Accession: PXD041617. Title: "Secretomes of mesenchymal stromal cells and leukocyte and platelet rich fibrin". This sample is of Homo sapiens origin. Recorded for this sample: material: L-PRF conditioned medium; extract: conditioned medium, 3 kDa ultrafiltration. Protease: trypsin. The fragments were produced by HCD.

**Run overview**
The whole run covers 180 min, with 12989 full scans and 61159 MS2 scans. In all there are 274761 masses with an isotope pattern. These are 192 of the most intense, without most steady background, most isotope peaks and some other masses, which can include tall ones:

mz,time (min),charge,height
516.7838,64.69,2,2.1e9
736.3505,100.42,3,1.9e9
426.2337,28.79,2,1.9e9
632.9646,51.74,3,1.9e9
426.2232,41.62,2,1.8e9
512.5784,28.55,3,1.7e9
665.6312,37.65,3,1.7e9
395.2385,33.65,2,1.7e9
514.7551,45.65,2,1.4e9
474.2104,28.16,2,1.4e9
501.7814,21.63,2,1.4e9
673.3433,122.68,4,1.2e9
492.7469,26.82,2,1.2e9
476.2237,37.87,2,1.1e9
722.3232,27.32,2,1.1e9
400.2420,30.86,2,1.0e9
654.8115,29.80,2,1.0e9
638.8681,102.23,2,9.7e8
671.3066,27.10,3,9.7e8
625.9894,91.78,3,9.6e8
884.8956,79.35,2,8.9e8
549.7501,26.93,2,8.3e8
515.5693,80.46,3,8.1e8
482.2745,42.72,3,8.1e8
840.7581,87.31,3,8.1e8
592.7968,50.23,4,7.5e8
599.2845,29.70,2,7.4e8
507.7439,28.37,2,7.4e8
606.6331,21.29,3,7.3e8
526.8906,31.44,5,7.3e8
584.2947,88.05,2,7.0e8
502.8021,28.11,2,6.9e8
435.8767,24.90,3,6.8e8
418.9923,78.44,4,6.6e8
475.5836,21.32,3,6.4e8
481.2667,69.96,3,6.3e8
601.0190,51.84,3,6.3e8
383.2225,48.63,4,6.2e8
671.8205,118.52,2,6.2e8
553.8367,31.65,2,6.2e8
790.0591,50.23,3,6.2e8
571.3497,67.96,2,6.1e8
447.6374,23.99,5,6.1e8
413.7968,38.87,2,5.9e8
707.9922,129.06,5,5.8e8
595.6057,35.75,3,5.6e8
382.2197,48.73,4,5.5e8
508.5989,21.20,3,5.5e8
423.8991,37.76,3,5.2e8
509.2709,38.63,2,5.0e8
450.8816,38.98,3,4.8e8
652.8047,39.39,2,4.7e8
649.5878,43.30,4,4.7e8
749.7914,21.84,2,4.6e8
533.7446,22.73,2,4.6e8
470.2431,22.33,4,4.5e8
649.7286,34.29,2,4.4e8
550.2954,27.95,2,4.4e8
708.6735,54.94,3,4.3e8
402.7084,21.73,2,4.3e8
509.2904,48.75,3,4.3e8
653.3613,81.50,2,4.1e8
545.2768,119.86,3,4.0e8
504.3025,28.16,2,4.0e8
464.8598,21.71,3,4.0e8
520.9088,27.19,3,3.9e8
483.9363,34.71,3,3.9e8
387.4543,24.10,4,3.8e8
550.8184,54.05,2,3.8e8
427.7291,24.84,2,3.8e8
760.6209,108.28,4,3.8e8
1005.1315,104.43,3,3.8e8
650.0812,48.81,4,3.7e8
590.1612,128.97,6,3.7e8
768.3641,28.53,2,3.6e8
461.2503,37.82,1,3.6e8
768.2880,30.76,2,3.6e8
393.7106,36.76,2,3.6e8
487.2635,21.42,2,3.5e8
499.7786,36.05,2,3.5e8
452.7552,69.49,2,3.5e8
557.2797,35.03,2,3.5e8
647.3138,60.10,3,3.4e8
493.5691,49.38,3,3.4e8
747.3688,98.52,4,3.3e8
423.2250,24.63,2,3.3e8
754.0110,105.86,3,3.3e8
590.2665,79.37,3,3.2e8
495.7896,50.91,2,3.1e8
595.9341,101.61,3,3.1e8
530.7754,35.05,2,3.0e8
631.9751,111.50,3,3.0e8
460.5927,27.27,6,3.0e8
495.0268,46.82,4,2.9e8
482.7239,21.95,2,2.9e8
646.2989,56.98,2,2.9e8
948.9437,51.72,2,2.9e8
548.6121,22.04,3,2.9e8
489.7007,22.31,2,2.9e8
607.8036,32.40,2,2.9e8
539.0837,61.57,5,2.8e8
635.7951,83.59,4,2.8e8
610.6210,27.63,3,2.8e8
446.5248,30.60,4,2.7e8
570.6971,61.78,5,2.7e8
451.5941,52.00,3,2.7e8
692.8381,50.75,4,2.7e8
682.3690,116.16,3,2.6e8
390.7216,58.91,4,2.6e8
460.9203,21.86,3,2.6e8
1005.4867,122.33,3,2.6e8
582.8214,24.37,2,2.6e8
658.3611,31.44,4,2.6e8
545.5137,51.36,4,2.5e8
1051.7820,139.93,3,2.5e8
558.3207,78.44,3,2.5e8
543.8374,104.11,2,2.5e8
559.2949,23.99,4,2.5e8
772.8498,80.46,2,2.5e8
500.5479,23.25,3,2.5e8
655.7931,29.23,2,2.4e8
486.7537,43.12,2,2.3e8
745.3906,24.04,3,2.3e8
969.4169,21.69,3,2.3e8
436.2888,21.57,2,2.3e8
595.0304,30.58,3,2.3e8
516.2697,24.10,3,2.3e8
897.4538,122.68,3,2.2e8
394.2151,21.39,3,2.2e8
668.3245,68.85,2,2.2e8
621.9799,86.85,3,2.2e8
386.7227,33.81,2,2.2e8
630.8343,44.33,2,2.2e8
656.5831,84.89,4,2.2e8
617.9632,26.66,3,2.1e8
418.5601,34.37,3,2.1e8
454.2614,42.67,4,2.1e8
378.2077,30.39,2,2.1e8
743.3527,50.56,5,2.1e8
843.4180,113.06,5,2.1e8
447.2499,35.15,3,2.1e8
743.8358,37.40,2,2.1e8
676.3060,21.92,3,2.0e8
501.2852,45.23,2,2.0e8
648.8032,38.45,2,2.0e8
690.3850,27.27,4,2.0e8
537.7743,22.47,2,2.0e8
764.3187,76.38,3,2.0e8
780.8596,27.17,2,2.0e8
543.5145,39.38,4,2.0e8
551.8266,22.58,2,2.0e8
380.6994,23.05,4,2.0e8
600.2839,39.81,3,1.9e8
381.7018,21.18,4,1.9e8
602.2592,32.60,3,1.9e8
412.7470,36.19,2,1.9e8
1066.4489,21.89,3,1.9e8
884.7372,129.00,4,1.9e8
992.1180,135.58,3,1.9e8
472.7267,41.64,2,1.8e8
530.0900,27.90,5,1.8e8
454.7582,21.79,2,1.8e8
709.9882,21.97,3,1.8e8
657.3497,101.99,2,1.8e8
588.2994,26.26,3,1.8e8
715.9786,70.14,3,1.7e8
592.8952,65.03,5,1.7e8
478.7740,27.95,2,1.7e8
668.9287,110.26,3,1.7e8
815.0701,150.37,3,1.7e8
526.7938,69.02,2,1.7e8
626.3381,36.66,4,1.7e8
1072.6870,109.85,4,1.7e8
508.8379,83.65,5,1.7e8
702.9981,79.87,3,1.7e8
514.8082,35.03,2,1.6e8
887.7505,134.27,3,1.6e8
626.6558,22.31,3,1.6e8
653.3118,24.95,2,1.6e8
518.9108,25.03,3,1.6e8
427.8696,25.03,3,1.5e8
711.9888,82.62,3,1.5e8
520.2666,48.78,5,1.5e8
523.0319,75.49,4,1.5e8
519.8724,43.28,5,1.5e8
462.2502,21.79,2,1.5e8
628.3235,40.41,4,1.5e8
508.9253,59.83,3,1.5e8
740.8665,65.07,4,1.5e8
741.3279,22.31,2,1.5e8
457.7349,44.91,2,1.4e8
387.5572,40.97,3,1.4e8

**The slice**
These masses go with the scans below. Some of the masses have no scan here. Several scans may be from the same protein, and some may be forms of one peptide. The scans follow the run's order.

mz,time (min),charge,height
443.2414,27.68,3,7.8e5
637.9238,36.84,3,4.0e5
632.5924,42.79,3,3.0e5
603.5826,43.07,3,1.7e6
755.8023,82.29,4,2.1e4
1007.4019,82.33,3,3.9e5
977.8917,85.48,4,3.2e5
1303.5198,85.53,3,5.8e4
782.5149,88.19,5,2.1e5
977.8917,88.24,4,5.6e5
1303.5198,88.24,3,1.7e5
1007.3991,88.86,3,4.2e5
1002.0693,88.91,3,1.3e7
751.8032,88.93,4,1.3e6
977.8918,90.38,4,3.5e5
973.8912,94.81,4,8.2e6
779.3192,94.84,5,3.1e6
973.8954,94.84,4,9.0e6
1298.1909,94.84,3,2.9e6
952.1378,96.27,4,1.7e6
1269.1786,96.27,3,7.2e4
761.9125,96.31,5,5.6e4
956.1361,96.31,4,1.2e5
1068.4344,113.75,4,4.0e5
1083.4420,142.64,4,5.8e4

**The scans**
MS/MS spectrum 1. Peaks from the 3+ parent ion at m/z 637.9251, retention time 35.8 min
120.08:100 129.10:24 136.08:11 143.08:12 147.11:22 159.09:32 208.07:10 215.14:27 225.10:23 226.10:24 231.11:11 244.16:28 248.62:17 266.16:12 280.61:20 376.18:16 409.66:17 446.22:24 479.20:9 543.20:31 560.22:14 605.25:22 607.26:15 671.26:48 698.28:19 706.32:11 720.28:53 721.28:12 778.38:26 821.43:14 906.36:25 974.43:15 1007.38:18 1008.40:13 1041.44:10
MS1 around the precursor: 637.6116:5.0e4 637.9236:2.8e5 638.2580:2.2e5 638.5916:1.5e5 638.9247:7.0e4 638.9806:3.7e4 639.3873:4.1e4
Best candidate: SHNGM[Oxidation]QFSTWDNDNDK (confidence 0.99)
From: Fibrinogen gamma chain (FGG, P02679)
Fragment annotation:
120.08 100 Imm-F
129.10 24 y1-18
136.08 11 ?
143.08 12 ?
147.11 22 y1
159.09 32 Imm-W
208.07 10 ?
215.14 27 ?
225.10 23 b2
226.10 24 ?
231.11 11 ?
244.16 28 ?
248.62 17 ?
266.16 12 ?
280.61 20 ?
376.18 16 y3
409.66 17 b7^2
446.22 24 ?
479.20 9 b5-64
543.20 31 b5
560.22 14 ?
605.25 22 y5
607.26 15 b6-64
671.26 48 b6
698.28 19 ?
706.32 11 ?
720.28 53 y6
721.28 12 ?
778.38 26 ?
821.43 14 ?
906.36 25 y7
974.43 15 ?
1007.38 18 ?
1008.40 13 ?
1041.44 10 ?

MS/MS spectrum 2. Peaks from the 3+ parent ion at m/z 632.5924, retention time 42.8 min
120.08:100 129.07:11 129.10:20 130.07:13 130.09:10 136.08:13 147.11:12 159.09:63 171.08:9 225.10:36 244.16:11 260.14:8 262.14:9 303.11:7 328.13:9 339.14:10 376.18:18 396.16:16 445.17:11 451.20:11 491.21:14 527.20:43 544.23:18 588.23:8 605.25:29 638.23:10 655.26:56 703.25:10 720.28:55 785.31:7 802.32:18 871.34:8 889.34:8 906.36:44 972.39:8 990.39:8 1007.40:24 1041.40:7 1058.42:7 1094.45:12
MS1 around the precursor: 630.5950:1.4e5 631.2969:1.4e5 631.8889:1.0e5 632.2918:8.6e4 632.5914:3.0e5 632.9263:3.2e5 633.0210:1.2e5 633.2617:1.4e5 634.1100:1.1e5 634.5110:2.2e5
Against scan 1, this peptide measures about 16.00 Da lighter. The peaks in common include scan 1's b2, y1, y3, y5, y6 and y7. Shifted by that mass: scan 1's b5 to 527.20, b6 to 655.26.
Best candidate: SHNGMQFSTWDNDNDK (confidence 0.99)
From: Fibrinogen gamma chain (FGG, P02679)
Fragment annotation:
120.08 100 Imm-F
129.07 11 ?
129.10 20 y1-18
130.07 13 ?
130.09 10 y1-17
136.08 13 ?
147.11 12 y1
159.09 63 Imm-W
171.08 9 ?
225.10 36 b2
244.16 11 ?
260.14 8 ?
262.14 9 y2
303.11 7 int(NGM)
328.13 9 b6^2
339.14 10 b3
376.18 18 y3
396.16 16 b4
445.17 11 y7-17^2
451.20 11 ?
491.21 14 y4
527.20 43 b5
544.23 18 ?
588.23 8 ?
605.25 29 y5
638.23 10 b6-17
655.26 56 b6
703.25 10 y6-17
720.28 55 y6
785.31 7 b7-17
802.32 18 b7
871.34 8 b8-18
889.34 8 y7-17
906.36 44 y7
972.39 8 b9-18
990.39 8 ?
1007.40 24 y8
1041.40 7 ?
1058.42 7 ?
1094.45 12 ?

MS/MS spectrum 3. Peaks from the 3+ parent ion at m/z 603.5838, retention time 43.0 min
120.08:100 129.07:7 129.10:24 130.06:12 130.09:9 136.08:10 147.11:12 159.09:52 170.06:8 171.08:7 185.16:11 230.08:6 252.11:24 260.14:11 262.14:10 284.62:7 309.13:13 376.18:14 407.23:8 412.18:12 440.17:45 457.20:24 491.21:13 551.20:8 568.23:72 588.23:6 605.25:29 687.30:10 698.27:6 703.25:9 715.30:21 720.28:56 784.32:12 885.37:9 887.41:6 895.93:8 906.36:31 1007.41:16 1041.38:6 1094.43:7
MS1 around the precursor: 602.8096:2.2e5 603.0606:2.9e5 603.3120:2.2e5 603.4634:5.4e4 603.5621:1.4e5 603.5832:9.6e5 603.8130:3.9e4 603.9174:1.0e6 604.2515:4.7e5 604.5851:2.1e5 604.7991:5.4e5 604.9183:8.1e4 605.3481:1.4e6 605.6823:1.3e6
Against scan 2, the neutral mass is about 87.03 Da lighter. The peaks in common include scan 2's y1, y2, y3, y4, y5, y6, y7 and y8. Moved by the same mass, divided by the ion's charge: scan 2's b3 to 252.11 (b2 here), b4 to 309.13 (b3 here), b5 to 440.17 (b4 here), b6 to 568.23 (b5 here), b6^2 to 284.62 (b5^2 here).
Best candidate: HNGMQFSTWDNDNDK (confidence 0.99)
From: Fibrinogen gamma chain (FGG, P02679)
Fragment annotation:
120.08 100 Imm-F
129.07 7 ?
129.10 24 y1-18
130.06 12 ?
130.09 9 y1-17
136.08 10 ?
147.11 12 y1
159.09 52 Imm-W
170.06 8 ?
171.08 7 ?
185.16 11 ?
230.08 6 int(DN)
252.11 24 b2
260.14 11 ?
262.14 10 y2
284.62 7 b5^2
309.13 13 b3
376.18 14 y3
407.23 8 ?
412.18 12 a4
440.17 45 b4
457.20 24 ?
491.21 13 y4
551.20 8 b5-17
568.23 72 b5
588.23 6 y5-17
605.25 29 y5
687.30 10 a6
698.27 6 b6-17
703.25 9 y6-17
715.30 21 b6
720.28 56 y6
784.32 12 b7-18
885.37 9 b8-18
887.41 6 ?
895.93 8 ?
906.36 31 y7
1007.41 16 y8
1041.38 6 ?
1094.43 7 y9

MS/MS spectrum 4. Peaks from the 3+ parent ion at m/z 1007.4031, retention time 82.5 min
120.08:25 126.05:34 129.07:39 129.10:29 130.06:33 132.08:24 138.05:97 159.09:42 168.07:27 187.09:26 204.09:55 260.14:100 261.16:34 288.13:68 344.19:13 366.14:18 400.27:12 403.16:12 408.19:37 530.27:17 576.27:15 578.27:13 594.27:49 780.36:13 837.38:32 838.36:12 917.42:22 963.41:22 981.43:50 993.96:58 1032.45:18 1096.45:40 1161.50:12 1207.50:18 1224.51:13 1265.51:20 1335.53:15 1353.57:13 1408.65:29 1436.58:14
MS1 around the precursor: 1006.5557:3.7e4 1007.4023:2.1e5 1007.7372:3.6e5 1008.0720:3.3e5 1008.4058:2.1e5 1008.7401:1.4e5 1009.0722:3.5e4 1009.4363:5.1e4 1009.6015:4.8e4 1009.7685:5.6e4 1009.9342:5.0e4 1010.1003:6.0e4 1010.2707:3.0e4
Best candidate: TWDNDNDKFEGNC[Carbamidomethyl]AEQDGSGWWM[Oxidation]NK (confidence 0.98)
From: Fibrinogen gamma chain (FGG, P02679)
Fragment annotation:
120.08 25 Imm-F
126.05 34 ?
129.07 39 ?
129.10 29 y1-18
130.06 33 ?
132.08 24 ?
138.05 97 ?
159.09 42 Imm-W
168.07 27 ?
187.09 26 ?
204.09 55 ?
260.14 100 a2
261.16 34 y2
288.13 68 b2
344.19 13 y3-64
366.14 18 ?
400.27 12 ?
403.16 12 b3
408.19 37 y3
530.27 17 y4-64
576.27 15 y4-18
578.27 13 ?
594.27 49 y4
780.36 13 y5
837.38 32 y6
838.36 12 ?
917.42 22 y8-64
963.41 22 y8-18
981.43 50 y8
993.96 58 ?
1032.45 18 y9-64
1096.45 40 y9
1161.50 12 ?
1207.50 18 y10-17
1224.51 13 y10
1265.51 20 b10
1335.53 15 y11-18
1353.57 13 y11
1408.65 29 ?
1436.58 14 b12

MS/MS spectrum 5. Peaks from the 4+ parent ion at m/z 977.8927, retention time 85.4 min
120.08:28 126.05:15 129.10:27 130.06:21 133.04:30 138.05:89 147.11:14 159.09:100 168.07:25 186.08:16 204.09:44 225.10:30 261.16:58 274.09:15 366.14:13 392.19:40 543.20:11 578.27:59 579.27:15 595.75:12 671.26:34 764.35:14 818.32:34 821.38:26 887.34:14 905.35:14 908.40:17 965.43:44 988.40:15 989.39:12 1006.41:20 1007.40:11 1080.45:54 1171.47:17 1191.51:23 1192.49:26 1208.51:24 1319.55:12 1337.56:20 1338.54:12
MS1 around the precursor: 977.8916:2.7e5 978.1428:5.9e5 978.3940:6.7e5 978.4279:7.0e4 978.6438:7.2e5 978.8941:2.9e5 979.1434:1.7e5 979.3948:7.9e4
Compared with scan 1, this peptide measures about 1996.79 Da heavier. Recurring here: that scan's b2, b5, b6 and y1.
Best candidate: SHNGM[Oxidation]QFSTWDNDNDKFEGNC[Carbamidomethyl]AEQDGSGWWMNK (confidence 0.98)
From: Fibrinogen gamma chain (FGG, P02679)
Fragment annotation:
120.08 28 Imm-F
126.05 15 ?
129.10 27 y1-18
130.06 21 ?
133.04 30 Imm-C(cam)
138.05 89 ?
147.11 14 y1
159.09 100 Imm-W
168.07 25 ?
186.08 16 ?
204.09 44 ?
225.10 30 b2
261.16 58 y2
274.09 15 ?
366.14 13 ?
392.19 40 y3
543.20 11 b5
578.27 59 y4
579.27 15 ?
595.75 12 y10-18^2
671.26 34 b6
764.35 14 y5
818.32 34 b7
821.38 26 y6
887.34 14 b8-18
905.35 14 b8
908.40 17 y7
965.43 44 y8
988.40 15 b9-18
989.39 12 b9-17
1006.41 20 b9
1007.40 11 ?
1080.45 54 y9
1171.47 17 ?
1191.51 23 ?
1192.49 26 b10
1208.51 24 y10
1319.55 12 y11-18
1337.56 20 y11
1338.54 12 ?

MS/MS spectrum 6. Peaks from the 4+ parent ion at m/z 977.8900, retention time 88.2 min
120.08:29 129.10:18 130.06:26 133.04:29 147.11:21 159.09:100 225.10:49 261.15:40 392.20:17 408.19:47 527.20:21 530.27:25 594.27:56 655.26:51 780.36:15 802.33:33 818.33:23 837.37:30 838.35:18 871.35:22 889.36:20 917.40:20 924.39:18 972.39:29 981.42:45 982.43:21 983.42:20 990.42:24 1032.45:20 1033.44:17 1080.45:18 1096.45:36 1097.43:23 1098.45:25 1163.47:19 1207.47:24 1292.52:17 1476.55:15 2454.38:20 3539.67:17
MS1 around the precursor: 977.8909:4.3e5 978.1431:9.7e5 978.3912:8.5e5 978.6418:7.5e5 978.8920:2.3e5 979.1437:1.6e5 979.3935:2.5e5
Best candidate: SHNGMQFSTWDNDNDKFEGNC[Carbamidomethyl]AEQDGSGWWM[Oxidation]NK (confidence 0.50); else SHNGMQFSTWDNDNDKFEGNC[Carbamidomethyl]AEQDGSGWW[Oxidation]MNK (confidence 0.50)
The site of the modification is ambiguous.
From: Fibrinogen gamma chain (FGG, P02679)
Fragment annotation (top candidate):
120.08 29 Imm-F
129.10 18 y1-18
130.06 26 ?
133.04 29 Imm-C(cam)
147.11 21 y1
159.09 100 Imm-W
225.10 49 b2
261.15 40 y2
392.20 17 ?
408.19 47 y3
527.20 21 b5
530.27 25 y4-64
594.27 56 y4
655.26 51 b6
780.36 15 y5
802.33 33 b7
818.33 23 ?
837.37 30 y6
838.35 18 ?
871.35 22 b8-18
889.36 20 b8
917.40 20 ?
924.39 18 y7
972.39 29 b9-18
981.42 45 y8
982.43 21 ?
983.42 20 ?
990.42 24 b9
1032.45 20 y9-64
1033.44 17 ?
1080.45 18 y18^2
1096.45 36 y9
1097.43 23 b19-17^2
1098.45 25 ?
1163.47 19 ?
1207.47 24 y10-17
1292.52 17 ?
1476.55 15 ?
2454.38 20 ?
3539.67 17 ?

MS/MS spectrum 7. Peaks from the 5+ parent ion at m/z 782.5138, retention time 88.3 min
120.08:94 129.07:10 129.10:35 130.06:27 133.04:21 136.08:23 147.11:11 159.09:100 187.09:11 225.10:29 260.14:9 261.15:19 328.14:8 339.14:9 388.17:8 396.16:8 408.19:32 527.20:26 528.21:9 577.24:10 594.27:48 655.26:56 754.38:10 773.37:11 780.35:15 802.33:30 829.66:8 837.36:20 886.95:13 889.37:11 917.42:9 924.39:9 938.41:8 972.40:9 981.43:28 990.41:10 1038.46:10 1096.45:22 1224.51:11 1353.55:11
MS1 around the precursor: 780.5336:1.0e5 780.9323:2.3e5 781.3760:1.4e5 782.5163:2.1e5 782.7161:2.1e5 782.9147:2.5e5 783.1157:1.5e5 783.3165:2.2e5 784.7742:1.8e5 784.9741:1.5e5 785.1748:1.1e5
The same neutral mass as scan 5, in a different charge state, but 3 min later. A modification may sit on another residue here, which would move the fragments between the two sites. Recurring here: scan 5's b2, y1 and y2.
Best candidate: SHNGMQFSTWDNDNDKFEGNC[Carbamidomethyl]AEQDGSGWWM[Oxidation]NK (confidence 0.95)
From: Fibrinogen gamma chain (FGG, P02679)
Fragment annotation:
120.08 94 Imm-F
129.07 10 ?
129.10 35 y1-18
130.06 27 ?
133.04 21 Imm-C(cam)
136.08 23 ?
147.11 11 y1
159.09 100 Imm-W
187.09 11 ?
225.10 29 b2
260.14 9 ?
261.15 19 y2
328.14 8 b6^2
339.14 9 b3
388.17 8 ?
396.16 8 b4
408.19 32 y3
527.20 26 b5
528.21 9 ?
577.24 10 y4-17
594.27 48 y4
655.26 56 b6
754.38 10 ?
773.37 11 y6-64
780.35 15 y5
802.33 30 b7
829.66 8 ?
837.36 20 y6
886.95 13 ?
889.37 11 b8
917.42 9 y8-64
924.39 9 y7
938.41 8 ?
972.40 9 b9-18
981.43 28 y8
990.41 10 b9
1038.46 10 ?
1096.45 22 y9
1224.51 11 y10
1353.55 11 y11

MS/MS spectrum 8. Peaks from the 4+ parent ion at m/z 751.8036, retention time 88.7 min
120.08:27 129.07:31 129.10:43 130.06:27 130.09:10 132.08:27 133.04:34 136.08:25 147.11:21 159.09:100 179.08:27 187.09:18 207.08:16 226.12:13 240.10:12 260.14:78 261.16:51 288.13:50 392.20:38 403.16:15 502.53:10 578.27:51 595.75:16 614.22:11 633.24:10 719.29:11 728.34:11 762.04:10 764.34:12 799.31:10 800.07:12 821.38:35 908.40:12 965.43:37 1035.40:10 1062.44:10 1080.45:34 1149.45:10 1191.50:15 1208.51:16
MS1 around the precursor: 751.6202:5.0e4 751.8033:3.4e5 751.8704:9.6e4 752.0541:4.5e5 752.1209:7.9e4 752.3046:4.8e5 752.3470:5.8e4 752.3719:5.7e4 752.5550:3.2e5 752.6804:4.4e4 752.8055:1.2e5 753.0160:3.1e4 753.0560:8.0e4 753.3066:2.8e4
Relative to scan 4, the neutral mass is about 16.00 Da lighter. The peaks in common include that scan's b2, b3 and y2. Moved by the same mass: that scan's y3 to 392.20, y4 to 578.27, y5 to 764.34, y6 to 821.38, y8 to 965.43.
Best candidate: TWDNDNDKFEGNC[Carbamidomethyl]AEQDGSGWWMNK (confidence 0.99)
From: Fibrinogen gamma chain (FGG, P02679)
Fragment annotation:
120.08 27 Imm-F
129.07 31 ?
129.10 43 y1-18
130.06 27 ?
130.09 10 y1-17
132.08 27 ?
133.04 34 Imm-C(cam)
136.08 25 ?
147.11 21 y1
159.09 100 Imm-W
179.08 27 ?
187.09 18 ?
207.08 16 ?
226.12 13 ?
240.10 12 ?
260.14 78 a2
261.16 51 y2
288.13 50 b2
392.20 38 y3
403.16 15 b3
502.53 10 ?
578.27 51 y4
595.75 16 y10-18^2
614.22 11 b5-18
633.24 10 ?
719.29 11 ?
728.34 11 ?
762.04 10 ?
764.34 12 y5
799.31 10 ?
800.07 12 ?
821.38 35 y6
908.40 12 y7
965.43 37 y8
1035.40 10 ?
1062.44 10 y9-18
1080.45 34 y9
1149.45 10 ?
1191.50 15 y10-17
1208.51 16 y10

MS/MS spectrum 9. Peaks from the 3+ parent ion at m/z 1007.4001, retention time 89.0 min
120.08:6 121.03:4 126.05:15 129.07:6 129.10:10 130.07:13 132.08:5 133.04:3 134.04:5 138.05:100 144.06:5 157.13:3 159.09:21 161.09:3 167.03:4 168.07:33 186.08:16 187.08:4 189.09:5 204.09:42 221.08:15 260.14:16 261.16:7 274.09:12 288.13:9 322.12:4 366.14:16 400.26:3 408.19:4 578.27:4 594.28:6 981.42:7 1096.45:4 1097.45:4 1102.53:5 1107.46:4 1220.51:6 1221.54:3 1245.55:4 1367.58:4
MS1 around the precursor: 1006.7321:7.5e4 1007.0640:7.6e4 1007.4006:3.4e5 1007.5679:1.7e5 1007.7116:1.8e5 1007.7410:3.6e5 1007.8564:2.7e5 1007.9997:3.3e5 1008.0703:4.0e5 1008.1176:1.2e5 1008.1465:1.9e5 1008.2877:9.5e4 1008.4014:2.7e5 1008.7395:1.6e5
Same precursor as scan 4, but 6 min later. Shared peaks include that scan's b2, y2, y3, y4, y8 and y9.
Best candidate: TWDNDNDKFEGNC[Carbamidomethyl]AEQDGSGWWM[Oxidation]NK (confidence 0.85)
From: Fibrinogen gamma chain (FGG, P02679)
Fragment annotation:
120.08 6 Imm-F
121.03 4 ?
126.05 15 ?
129.07 6 ?
129.10 10 y1-18
130.07 13 ?
132.08 5 ?
133.04 3 Imm-C(cam)
134.04 5 ?
138.05 100 ?
144.06 5 ?
157.13 3 ?
159.09 21 Imm-W
161.09 3 ?
167.03 4 ?
168.07 33 ?
186.08 16 ?
187.08 4 ?
189.09 5 ?
204.09 42 ?
221.08 15 ?
260.14 16 a2
261.16 7 y2
274.09 12 ?
288.13 9 b2
322.12 4 ?
366.14 16 ?
400.26 3 ?
408.19 4 y3
578.27 4 ?
594.28 6 y4
981.42 7 y8
1096.45 4 y9
1097.45 4 y9 M+1
1102.53 5 ?
1107.46 4 ?
1220.51 6 ?
1221.54 3 ?
1245.55 4 ?
1367.58 4 ?

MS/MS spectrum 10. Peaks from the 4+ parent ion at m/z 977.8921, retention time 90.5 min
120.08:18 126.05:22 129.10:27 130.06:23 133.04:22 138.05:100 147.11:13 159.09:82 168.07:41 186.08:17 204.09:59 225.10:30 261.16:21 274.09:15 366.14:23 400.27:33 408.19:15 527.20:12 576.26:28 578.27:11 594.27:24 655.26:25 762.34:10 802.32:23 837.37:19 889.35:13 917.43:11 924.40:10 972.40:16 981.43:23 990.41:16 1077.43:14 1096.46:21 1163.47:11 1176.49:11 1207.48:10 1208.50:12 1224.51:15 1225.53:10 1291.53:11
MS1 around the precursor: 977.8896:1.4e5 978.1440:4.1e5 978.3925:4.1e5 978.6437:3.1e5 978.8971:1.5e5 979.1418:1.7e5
The same precursor as scan 5, but 5 min later. A modification may sit on another residue here, which would move the fragments between the two sites. The peaks in common include that scan's b2, y1 and y2.
Best candidate: SHNGMQFSTWDNDNDKFEGNC[Carbamidomethyl]AEQDGSGWWM[Oxidation]NK (confidence 0.90)
From: Fibrinogen gamma chain (FGG, P02679)
Fragment annotation:
120.08 18 Imm-F
126.05 22 ?
129.10 27 y1-18
130.06 23 ?
133.04 22 Imm-C(cam)
138.05 100 ?
147.11 13 y1
159.09 82 Imm-W
168.07 41 ?
186.08 17 ?
204.09 59 ?
225.10 30 b2
261.16 21 y2
274.09 15 ?
366.14 23 ?
400.27 33 ?
408.19 15 y3
527.20 12 b5
576.26 28 y4-18
578.27 11 ?
594.27 24 y4
655.26 25 b6
762.34 10 ?
802.32 23 b7
837.37 19 y6
889.35 13 b8
917.43 11 y8-64
924.40 10 y7
972.40 16 b9-18
981.43 23 y8
990.41 16 b9
1077.43 14 b18^2
1096.46 21 y9
1163.47 11 ?
1176.49 11 b10
1207.48 10 y10-17
1208.50 12 ?
1224.51 15 y10
1225.53 10 ?
1291.53 11 b11

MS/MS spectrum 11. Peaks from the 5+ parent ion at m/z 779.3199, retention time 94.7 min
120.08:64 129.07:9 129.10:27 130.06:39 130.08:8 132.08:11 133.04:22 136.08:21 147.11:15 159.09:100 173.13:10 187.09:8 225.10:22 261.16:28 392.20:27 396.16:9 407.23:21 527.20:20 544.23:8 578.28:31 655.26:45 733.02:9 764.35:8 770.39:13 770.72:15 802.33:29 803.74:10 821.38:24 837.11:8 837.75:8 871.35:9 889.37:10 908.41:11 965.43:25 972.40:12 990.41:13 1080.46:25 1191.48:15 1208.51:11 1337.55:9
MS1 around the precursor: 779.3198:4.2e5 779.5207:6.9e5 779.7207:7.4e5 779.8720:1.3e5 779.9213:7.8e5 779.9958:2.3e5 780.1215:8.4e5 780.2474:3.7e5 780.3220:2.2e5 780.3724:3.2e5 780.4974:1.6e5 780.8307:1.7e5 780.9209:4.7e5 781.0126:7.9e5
Compared with scan 7, the neutral mass is about 15.97 Da lighter. Recurring here: scan 7's b4, b5, b6, b7, b8, b9, y1 and y2. Shifted by that mass: scan 7's y6 to 821.38, y7 to 908.41, y9 to 1080.46, y11 to 1337.55.
Best candidate: SHNGMQFSTWDNDNDKFEGNC[Carbamidomethyl]AEQDGSGWWMNK (confidence 0.90)
From: Fibrinogen gamma chain (FGG, P02679)
Fragment annotation:
120.08 64 Imm-F
129.07 9 ?
129.10 27 y1-18
130.06 39 ?
130.08 8 y1-17
132.08 11 ?
133.04 22 Imm-C(cam)
136.08 21 ?
147.11 15 y1
159.09 100 Imm-W
173.13 10 ?
187.09 8 ?
225.10 22 b2
261.16 28 y2
392.20 27 y3
396.16 9 b4
407.23 21 ?
527.20 20 b5
544.23 8 ?
578.28 31 y4
655.26 45 b6
733.02 9 ?
764.35 8 y5
770.39 13 ?
770.72 15 ?
802.33 29 b7
803.74 10 ?
821.38 24 y6
837.11 8 ?
837.75 8 ?
871.35 9 b8-18
889.37 10 b8
908.41 11 y7
965.43 25 y8
972.40 12 b9-18
990.41 13 b9
1080.46 25 y9
1191.48 15 y10-17
1208.51 11 y10
1337.55 9 y11

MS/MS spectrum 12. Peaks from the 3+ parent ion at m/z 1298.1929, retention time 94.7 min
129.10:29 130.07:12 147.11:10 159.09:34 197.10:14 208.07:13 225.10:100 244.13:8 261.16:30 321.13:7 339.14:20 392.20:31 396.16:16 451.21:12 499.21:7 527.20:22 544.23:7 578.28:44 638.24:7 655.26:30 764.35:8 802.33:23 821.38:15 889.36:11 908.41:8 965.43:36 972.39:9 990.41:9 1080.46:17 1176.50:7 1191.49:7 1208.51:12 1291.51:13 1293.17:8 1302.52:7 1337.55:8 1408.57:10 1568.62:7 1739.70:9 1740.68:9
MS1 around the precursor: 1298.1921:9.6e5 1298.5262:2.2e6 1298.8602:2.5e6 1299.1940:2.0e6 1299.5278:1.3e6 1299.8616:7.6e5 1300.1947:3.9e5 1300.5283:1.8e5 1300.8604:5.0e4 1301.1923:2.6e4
The same neutral mass as scan 11, in a different charge state and at about the same time. Recurring here: scan 11's y4, y5, y6, y7, y8, y9, y10 and y11.
Best candidate: SHNGMQFSTWDNDNDKFEGNC[Carbamidomethyl]AEQDGSGWWMNK (confidence 0.99)
From: Fibrinogen gamma chain (FGG, P02679)
Fragment annotation:
129.10 29 y1-18
130.07 12 ?
147.11 10 y1
159.09 34 Imm-W
197.10 14 a2
208.07 13 ?
225.10 100 b2
244.13 8 y2-17
261.16 30 y2
321.13 7 b3-18
339.14 20 b3
392.20 31 y3
396.16 16 b4
451.21 12 ?
499.21 7 a5
527.20 22 b5
544.23 7 ?
578.28 44 y4
638.24 7 b6-17
655.26 30 b6
764.35 8 y5
802.33 23 b7
821.38 15 y6
889.36 11 b8
908.41 8 y7
965.43 36 y8
972.39 9 b9-18
990.41 9 b9
1080.46 17 y9
1176.50 7 b10
1191.49 7 y10-17
1208.51 12 y10
1291.51 13 b11
1293.17 8 ?
1302.52 7 ?
1337.55 8 y11
1408.57 10 ?
1568.62 7 y13
1739.70 9 y15
1740.68 9 y29-17^2

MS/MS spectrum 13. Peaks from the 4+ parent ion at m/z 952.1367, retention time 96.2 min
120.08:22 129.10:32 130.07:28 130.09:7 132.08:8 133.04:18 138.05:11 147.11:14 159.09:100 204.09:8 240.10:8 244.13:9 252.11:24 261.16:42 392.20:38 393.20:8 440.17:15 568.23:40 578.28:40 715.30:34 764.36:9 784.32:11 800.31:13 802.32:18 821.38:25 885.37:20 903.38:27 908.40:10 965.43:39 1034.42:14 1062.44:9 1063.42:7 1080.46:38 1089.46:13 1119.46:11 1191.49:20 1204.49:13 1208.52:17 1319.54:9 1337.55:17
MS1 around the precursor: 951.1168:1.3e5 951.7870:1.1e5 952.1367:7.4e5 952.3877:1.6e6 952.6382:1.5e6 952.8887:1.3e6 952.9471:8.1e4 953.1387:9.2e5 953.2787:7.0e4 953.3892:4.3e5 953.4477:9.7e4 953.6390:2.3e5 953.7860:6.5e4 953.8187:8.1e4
Relative to scan 12, this peptide measures about 87.04 Da lighter. The peaks in common include that scan's y4, y5, y6, y7, y8, y9, y10 and y11. Moved by the same mass: scan 12's b3 to 252.11 (b2 here), b5 to 440.17 (b4 here), b6 to 568.23 (b5 here), b7 to 715.30 (b6 here), b8 to 802.32 (b7 here).
Best candidate: HNGMQFSTWDNDNDKFEGNC[Carbamidomethyl]AEQDGSGWWMNK (confidence 0.99)
From: Fibrinogen gamma chain (FGG, P02679)
Fragment annotation:
120.08 22 Imm-F
129.10 32 y1-18
130.07 28 ?
130.09 7 y1-17
132.08 8 ?
133.04 18 Imm-C(cam)
138.05 11 ?
147.11 14 y1
159.09 100 Imm-W
204.09 8 ?
240.10 8 ?
244.13 9 y2-17
252.11 24 b2
261.16 42 y2
392.20 38 y3
393.20 8 ?
440.17 15 b4
568.23 40 b5
578.28 40 y4
715.30 34 b6
764.36 9 y5
784.32 11 b7-18
800.31 13 ?
802.32 18 b7
821.38 25 y6
885.37 20 b8-18
903.38 27 b8
908.40 10 y7
965.43 39 y8
1034.42 14 ?
1062.44 9 b18^2
1063.42 7 y9-17
1080.46 38 y9
1089.46 13 b9
1119.46 11 b19^2
1191.49 20 y10-17
1204.49 13 b10
1208.52 17 y10
1319.54 9 y11-18
1337.55 17 y11

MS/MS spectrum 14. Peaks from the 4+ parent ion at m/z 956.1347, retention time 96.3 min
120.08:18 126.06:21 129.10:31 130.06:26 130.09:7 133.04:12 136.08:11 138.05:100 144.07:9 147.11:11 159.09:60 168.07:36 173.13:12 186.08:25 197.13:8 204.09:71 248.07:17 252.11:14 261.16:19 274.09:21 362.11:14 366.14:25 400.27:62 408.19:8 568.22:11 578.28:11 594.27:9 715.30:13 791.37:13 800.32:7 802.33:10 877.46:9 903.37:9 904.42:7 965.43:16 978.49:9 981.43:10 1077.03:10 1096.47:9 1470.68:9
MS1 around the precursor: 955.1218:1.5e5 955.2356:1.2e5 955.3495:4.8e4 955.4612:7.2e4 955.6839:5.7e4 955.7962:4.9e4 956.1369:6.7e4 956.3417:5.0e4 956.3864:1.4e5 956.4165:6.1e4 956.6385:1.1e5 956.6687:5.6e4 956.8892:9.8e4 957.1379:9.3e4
Compared with scan 13, the neutral mass is about 15.99 Da heavier. Recurring here: that scan's b2, b5, b6, b7, b8, y1 and y2. Moved by the same mass: scan 13's y3 to 408.19, y4 to 594.27, y8 to 981.43, y9 to 1096.47.
Best candidate: HNGMQFSTWDNDNDKFEGNC[Carbamidomethyl]AEQDGSGWWM[Oxidation]NK (confidence 0.80); else HNGMQFSTWDNDNDKFEGNC[Carbamidomethyl]AEQDGSGWW[Oxidation]MNK (confidence 0.05)
The site of the modification is ambiguous.
From: Fibrinogen gamma chain (FGG, P02679)
Fragment annotation (top candidate):
120.08 18 Imm-F
126.06 21 ?
129.10 31 y1-18
130.06 26 ?
130.09 7 y1-17
133.04 12 Imm-C(cam)
136.08 11 ?
138.05 100 ?
144.07 9 ?
147.11 11 y1
159.09 60 Imm-W
168.07 36 ?
173.13 12 ?
186.08 25 ?
197.13 8 ?
204.09 71 ?
248.07 17 ?
252.11 14 b2
261.16 19 y2
274.09 21 ?
362.11 14 ?
366.14 25 ?
400.27 62 ?
408.19 8 y3
568.22 11 b5
578.28 11 ?
594.27 9 y4
715.30 13 b6
791.37 13 ?
800.32 7 ?
802.33 10 b7
877.46 9 ?
903.37 9 b8
904.42 7 ?
965.43 16 ?
978.49 9 ?
981.43 10 y8
1077.03 10 ?
1096.47 9 y9
1470.68 9 ?

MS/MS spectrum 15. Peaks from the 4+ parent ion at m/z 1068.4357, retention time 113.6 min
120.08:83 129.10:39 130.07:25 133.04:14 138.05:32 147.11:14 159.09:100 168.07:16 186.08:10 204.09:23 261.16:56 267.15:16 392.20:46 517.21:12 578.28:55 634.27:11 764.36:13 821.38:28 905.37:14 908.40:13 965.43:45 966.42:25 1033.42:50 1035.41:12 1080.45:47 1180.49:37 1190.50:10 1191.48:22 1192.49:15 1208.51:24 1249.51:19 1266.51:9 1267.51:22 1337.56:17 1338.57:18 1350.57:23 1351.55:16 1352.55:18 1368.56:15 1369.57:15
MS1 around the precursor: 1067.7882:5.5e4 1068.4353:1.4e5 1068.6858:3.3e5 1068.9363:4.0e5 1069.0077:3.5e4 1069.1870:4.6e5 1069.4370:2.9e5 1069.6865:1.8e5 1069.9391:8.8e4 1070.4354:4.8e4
Best candidate: FFTSHN[Ammonia-loss]GMQFSTWDNDNDKFEGNC[Carbamidomethyl]AEQDGSGWWMNK (confidence 0.35)
From: Fibrinogen gamma chain (FGG, P02679), if the peptide is right
Fragment annotation:
120.08 83 Imm-F
129.10 39 y1-18
130.07 25 ?
133.04 14 Imm-C(cam)
138.05 32 ?
147.11 14 y1
159.09 100 Imm-W
168.07 16 ?
186.08 10 ?
204.09 23 ?
261.16 56 y2
267.15 16 a2
392.20 46 y3
517.21 12 b9^2
578.28 55 y4
634.27 11 b11^2
764.36 13 y5
821.38 28 y6
905.37 14 b8
908.40 13 y7
965.43 45 y8
966.42 25 ?
1033.42 50 b9
1035.41 12 ?
1080.45 47 y9
1180.49 37 b10
1190.50 10 y10-18
1191.48 22 y10-17
1192.49 15 ?
1208.51 24 y10
1249.51 19 b11-18
1266.51 9 b21^2
1267.51 22 b11
1337.56 17 y11
1338.57 18 ?
1350.57 23 ?
1351.55 16 b12-17
1352.55 18 b12-17 M+1
1368.56 15 b12
1369.57 15 b12 M+1

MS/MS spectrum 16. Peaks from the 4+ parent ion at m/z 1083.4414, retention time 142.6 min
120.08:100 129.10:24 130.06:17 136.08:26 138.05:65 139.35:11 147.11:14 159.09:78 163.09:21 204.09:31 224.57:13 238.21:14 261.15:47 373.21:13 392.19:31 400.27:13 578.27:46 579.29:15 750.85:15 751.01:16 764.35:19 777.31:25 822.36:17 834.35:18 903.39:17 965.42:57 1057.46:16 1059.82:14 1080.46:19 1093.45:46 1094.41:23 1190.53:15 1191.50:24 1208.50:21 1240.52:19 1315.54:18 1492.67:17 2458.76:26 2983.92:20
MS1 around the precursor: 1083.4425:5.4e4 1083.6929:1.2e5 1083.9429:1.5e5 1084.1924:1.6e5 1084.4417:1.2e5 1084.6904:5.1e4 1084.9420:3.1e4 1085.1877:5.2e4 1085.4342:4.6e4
Best candidate: [Carbamyl]-FFTSHNGMQFSTWDNDNDKFEGNC[Carbamidomethyl]AEQDGSGWWMNK (confidence 0.35)
From: Fibrinogen gamma chain (FGG, P02679), if the peptide is right
Fragment annotation:
120.08 100 Imm-F
129.10 24 y1-18
130.06 17 ?
136.08 26 ?
138.05 65 ?
139.35 11 ?
147.11 14 y1
159.09 78 Imm-W
163.09 21 a1
204.09 31 ?
224.57 13 ?
238.21 14 ?
261.15 47 y2
373.21 13 ?
392.19 31 y3
400.27 13 ?
578.27 46 y4
579.29 15 ?
750.85 15 ?
751.01 16 ?
764.35 19 y5
777.31 25 ?
822.36 17 ?
834.35 18 b7
903.39 17 ?
965.42 57 y8
1057.46 16 ?
1059.82 14 ?
1080.46 19 y9
1093.45 46 b9
1094.41 23 b18^2
1190.53 15 ?
1191.50 24 y10-17
1208.50 21 y10
1240.52 19 b10
1315.54 18 ?
1492.67 17 ?
2458.76 26 ?
2983.92 20 ?

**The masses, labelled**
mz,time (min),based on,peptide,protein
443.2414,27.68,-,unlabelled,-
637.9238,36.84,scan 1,SHNGM[Oxidation]QFSTWDNDNDK,FGG
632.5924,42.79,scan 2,SHNGMQFSTWDNDNDK,FGG
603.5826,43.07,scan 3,HNGMQFSTWDNDNDK,FGG
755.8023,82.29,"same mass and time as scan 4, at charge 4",TWDNDNDKFEGNC[Carbamidomethyl]AEQDGSGWWM[Oxidation]NK,FGG
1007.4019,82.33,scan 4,TWDNDNDKFEGNC[Carbamidomethyl]AEQDGSGWWM[Oxidation]NK,FGG
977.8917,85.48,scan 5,SHNGM[Oxidation]QFSTWDNDNDKFEGNC[Carbamidomethyl]AEQDGSGWWMNK,FGG
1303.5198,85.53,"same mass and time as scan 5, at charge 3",SHNGM[Oxidation]QFSTWDNDNDKFEGNC[Carbamidomethyl]AEQDGSGWWMNK,FGG
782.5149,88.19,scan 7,SHNGMQFSTWDNDNDKFEGNC[Carbamidomethyl]AEQDGSGWWM[Oxidation]NK,FGG
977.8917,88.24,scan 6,SHNGMQFSTWDNDNDKFEGNC[Carbamidomethyl]AEQDGSGWWM[Oxidation]NK (site uncertain),FGG
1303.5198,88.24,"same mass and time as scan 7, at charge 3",SHNGMQFSTWDNDNDKFEGNC[Carbamidomethyl]AEQDGSGWWM[Oxidation]NK,FGG
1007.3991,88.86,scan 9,TWDNDNDKFEGNC[Carbamidomethyl]AEQDGSGWWM[Oxidation]NK,FGG
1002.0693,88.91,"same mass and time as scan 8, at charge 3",TWDNDNDKFEGNC[Carbamidomethyl]AEQDGSGWWMNK,FGG
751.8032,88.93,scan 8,TWDNDNDKFEGNC[Carbamidomethyl]AEQDGSGWWMNK,FGG
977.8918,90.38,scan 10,SHNGMQFSTWDNDNDKFEGNC[Carbamidomethyl]AEQDGSGWWM[Oxidation]NK,FGG
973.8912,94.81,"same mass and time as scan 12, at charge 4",SHNGMQFSTWDNDNDKFEGNC[Carbamidomethyl]AEQDGSGWWMNK,FGG
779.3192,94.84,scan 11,SHNGMQFSTWDNDNDKFEGNC[Carbamidomethyl]AEQDGSGWWMNK,FGG
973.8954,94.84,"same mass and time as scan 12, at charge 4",SHNGMQFSTWDNDNDKFEGNC[Carbamidomethyl]AEQDGSGWWMNK,FGG
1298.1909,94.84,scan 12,SHNGMQFSTWDNDNDKFEGNC[Carbamidomethyl]AEQDGSGWWMNK,FGG
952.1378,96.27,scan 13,HNGMQFSTWDNDNDKFEGNC[Carbamidomethyl]AEQDGSGWWMNK,FGG
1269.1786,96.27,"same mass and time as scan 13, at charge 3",HNGMQFSTWDNDNDKFEGNC[Carbamidomethyl]AEQDGSGWWMNK,FGG
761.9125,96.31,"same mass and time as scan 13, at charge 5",HNGMQFSTWDNDNDKFEGNC[Carbamidomethyl]AEQDGSGWWMNK,FGG
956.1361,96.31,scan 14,HNGMQFSTWDNDNDKFEGNC[Carbamidomethyl]AEQDGSGWWM[Oxidation]NK (site uncertain),FGG
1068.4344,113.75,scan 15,FFTSHN[Ammonia-loss]GMQFSTWDNDNDKFEGNC[Carbamidomethyl]AEQDGSGWWMNK (only a guess),"FGG, if the peptide is right"
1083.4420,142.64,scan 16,[Carbamyl]-FFTSHNGMQFSTWDNDNDKFEGNC[Carbamidomethyl]AEQDGSGWWMNK (only a guess),"FGG, if the peptide is right"

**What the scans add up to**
- Scans 1, 2, 3, 4, 5, 6, 7, 8, 9, 10, 11, 12, 13 and 14: 5 peptides of Fibrinogen gamma chain (FGG, P02679). These scans cover residues 332-364 of its 453 residues. Scans 15 and 16 may belong here too.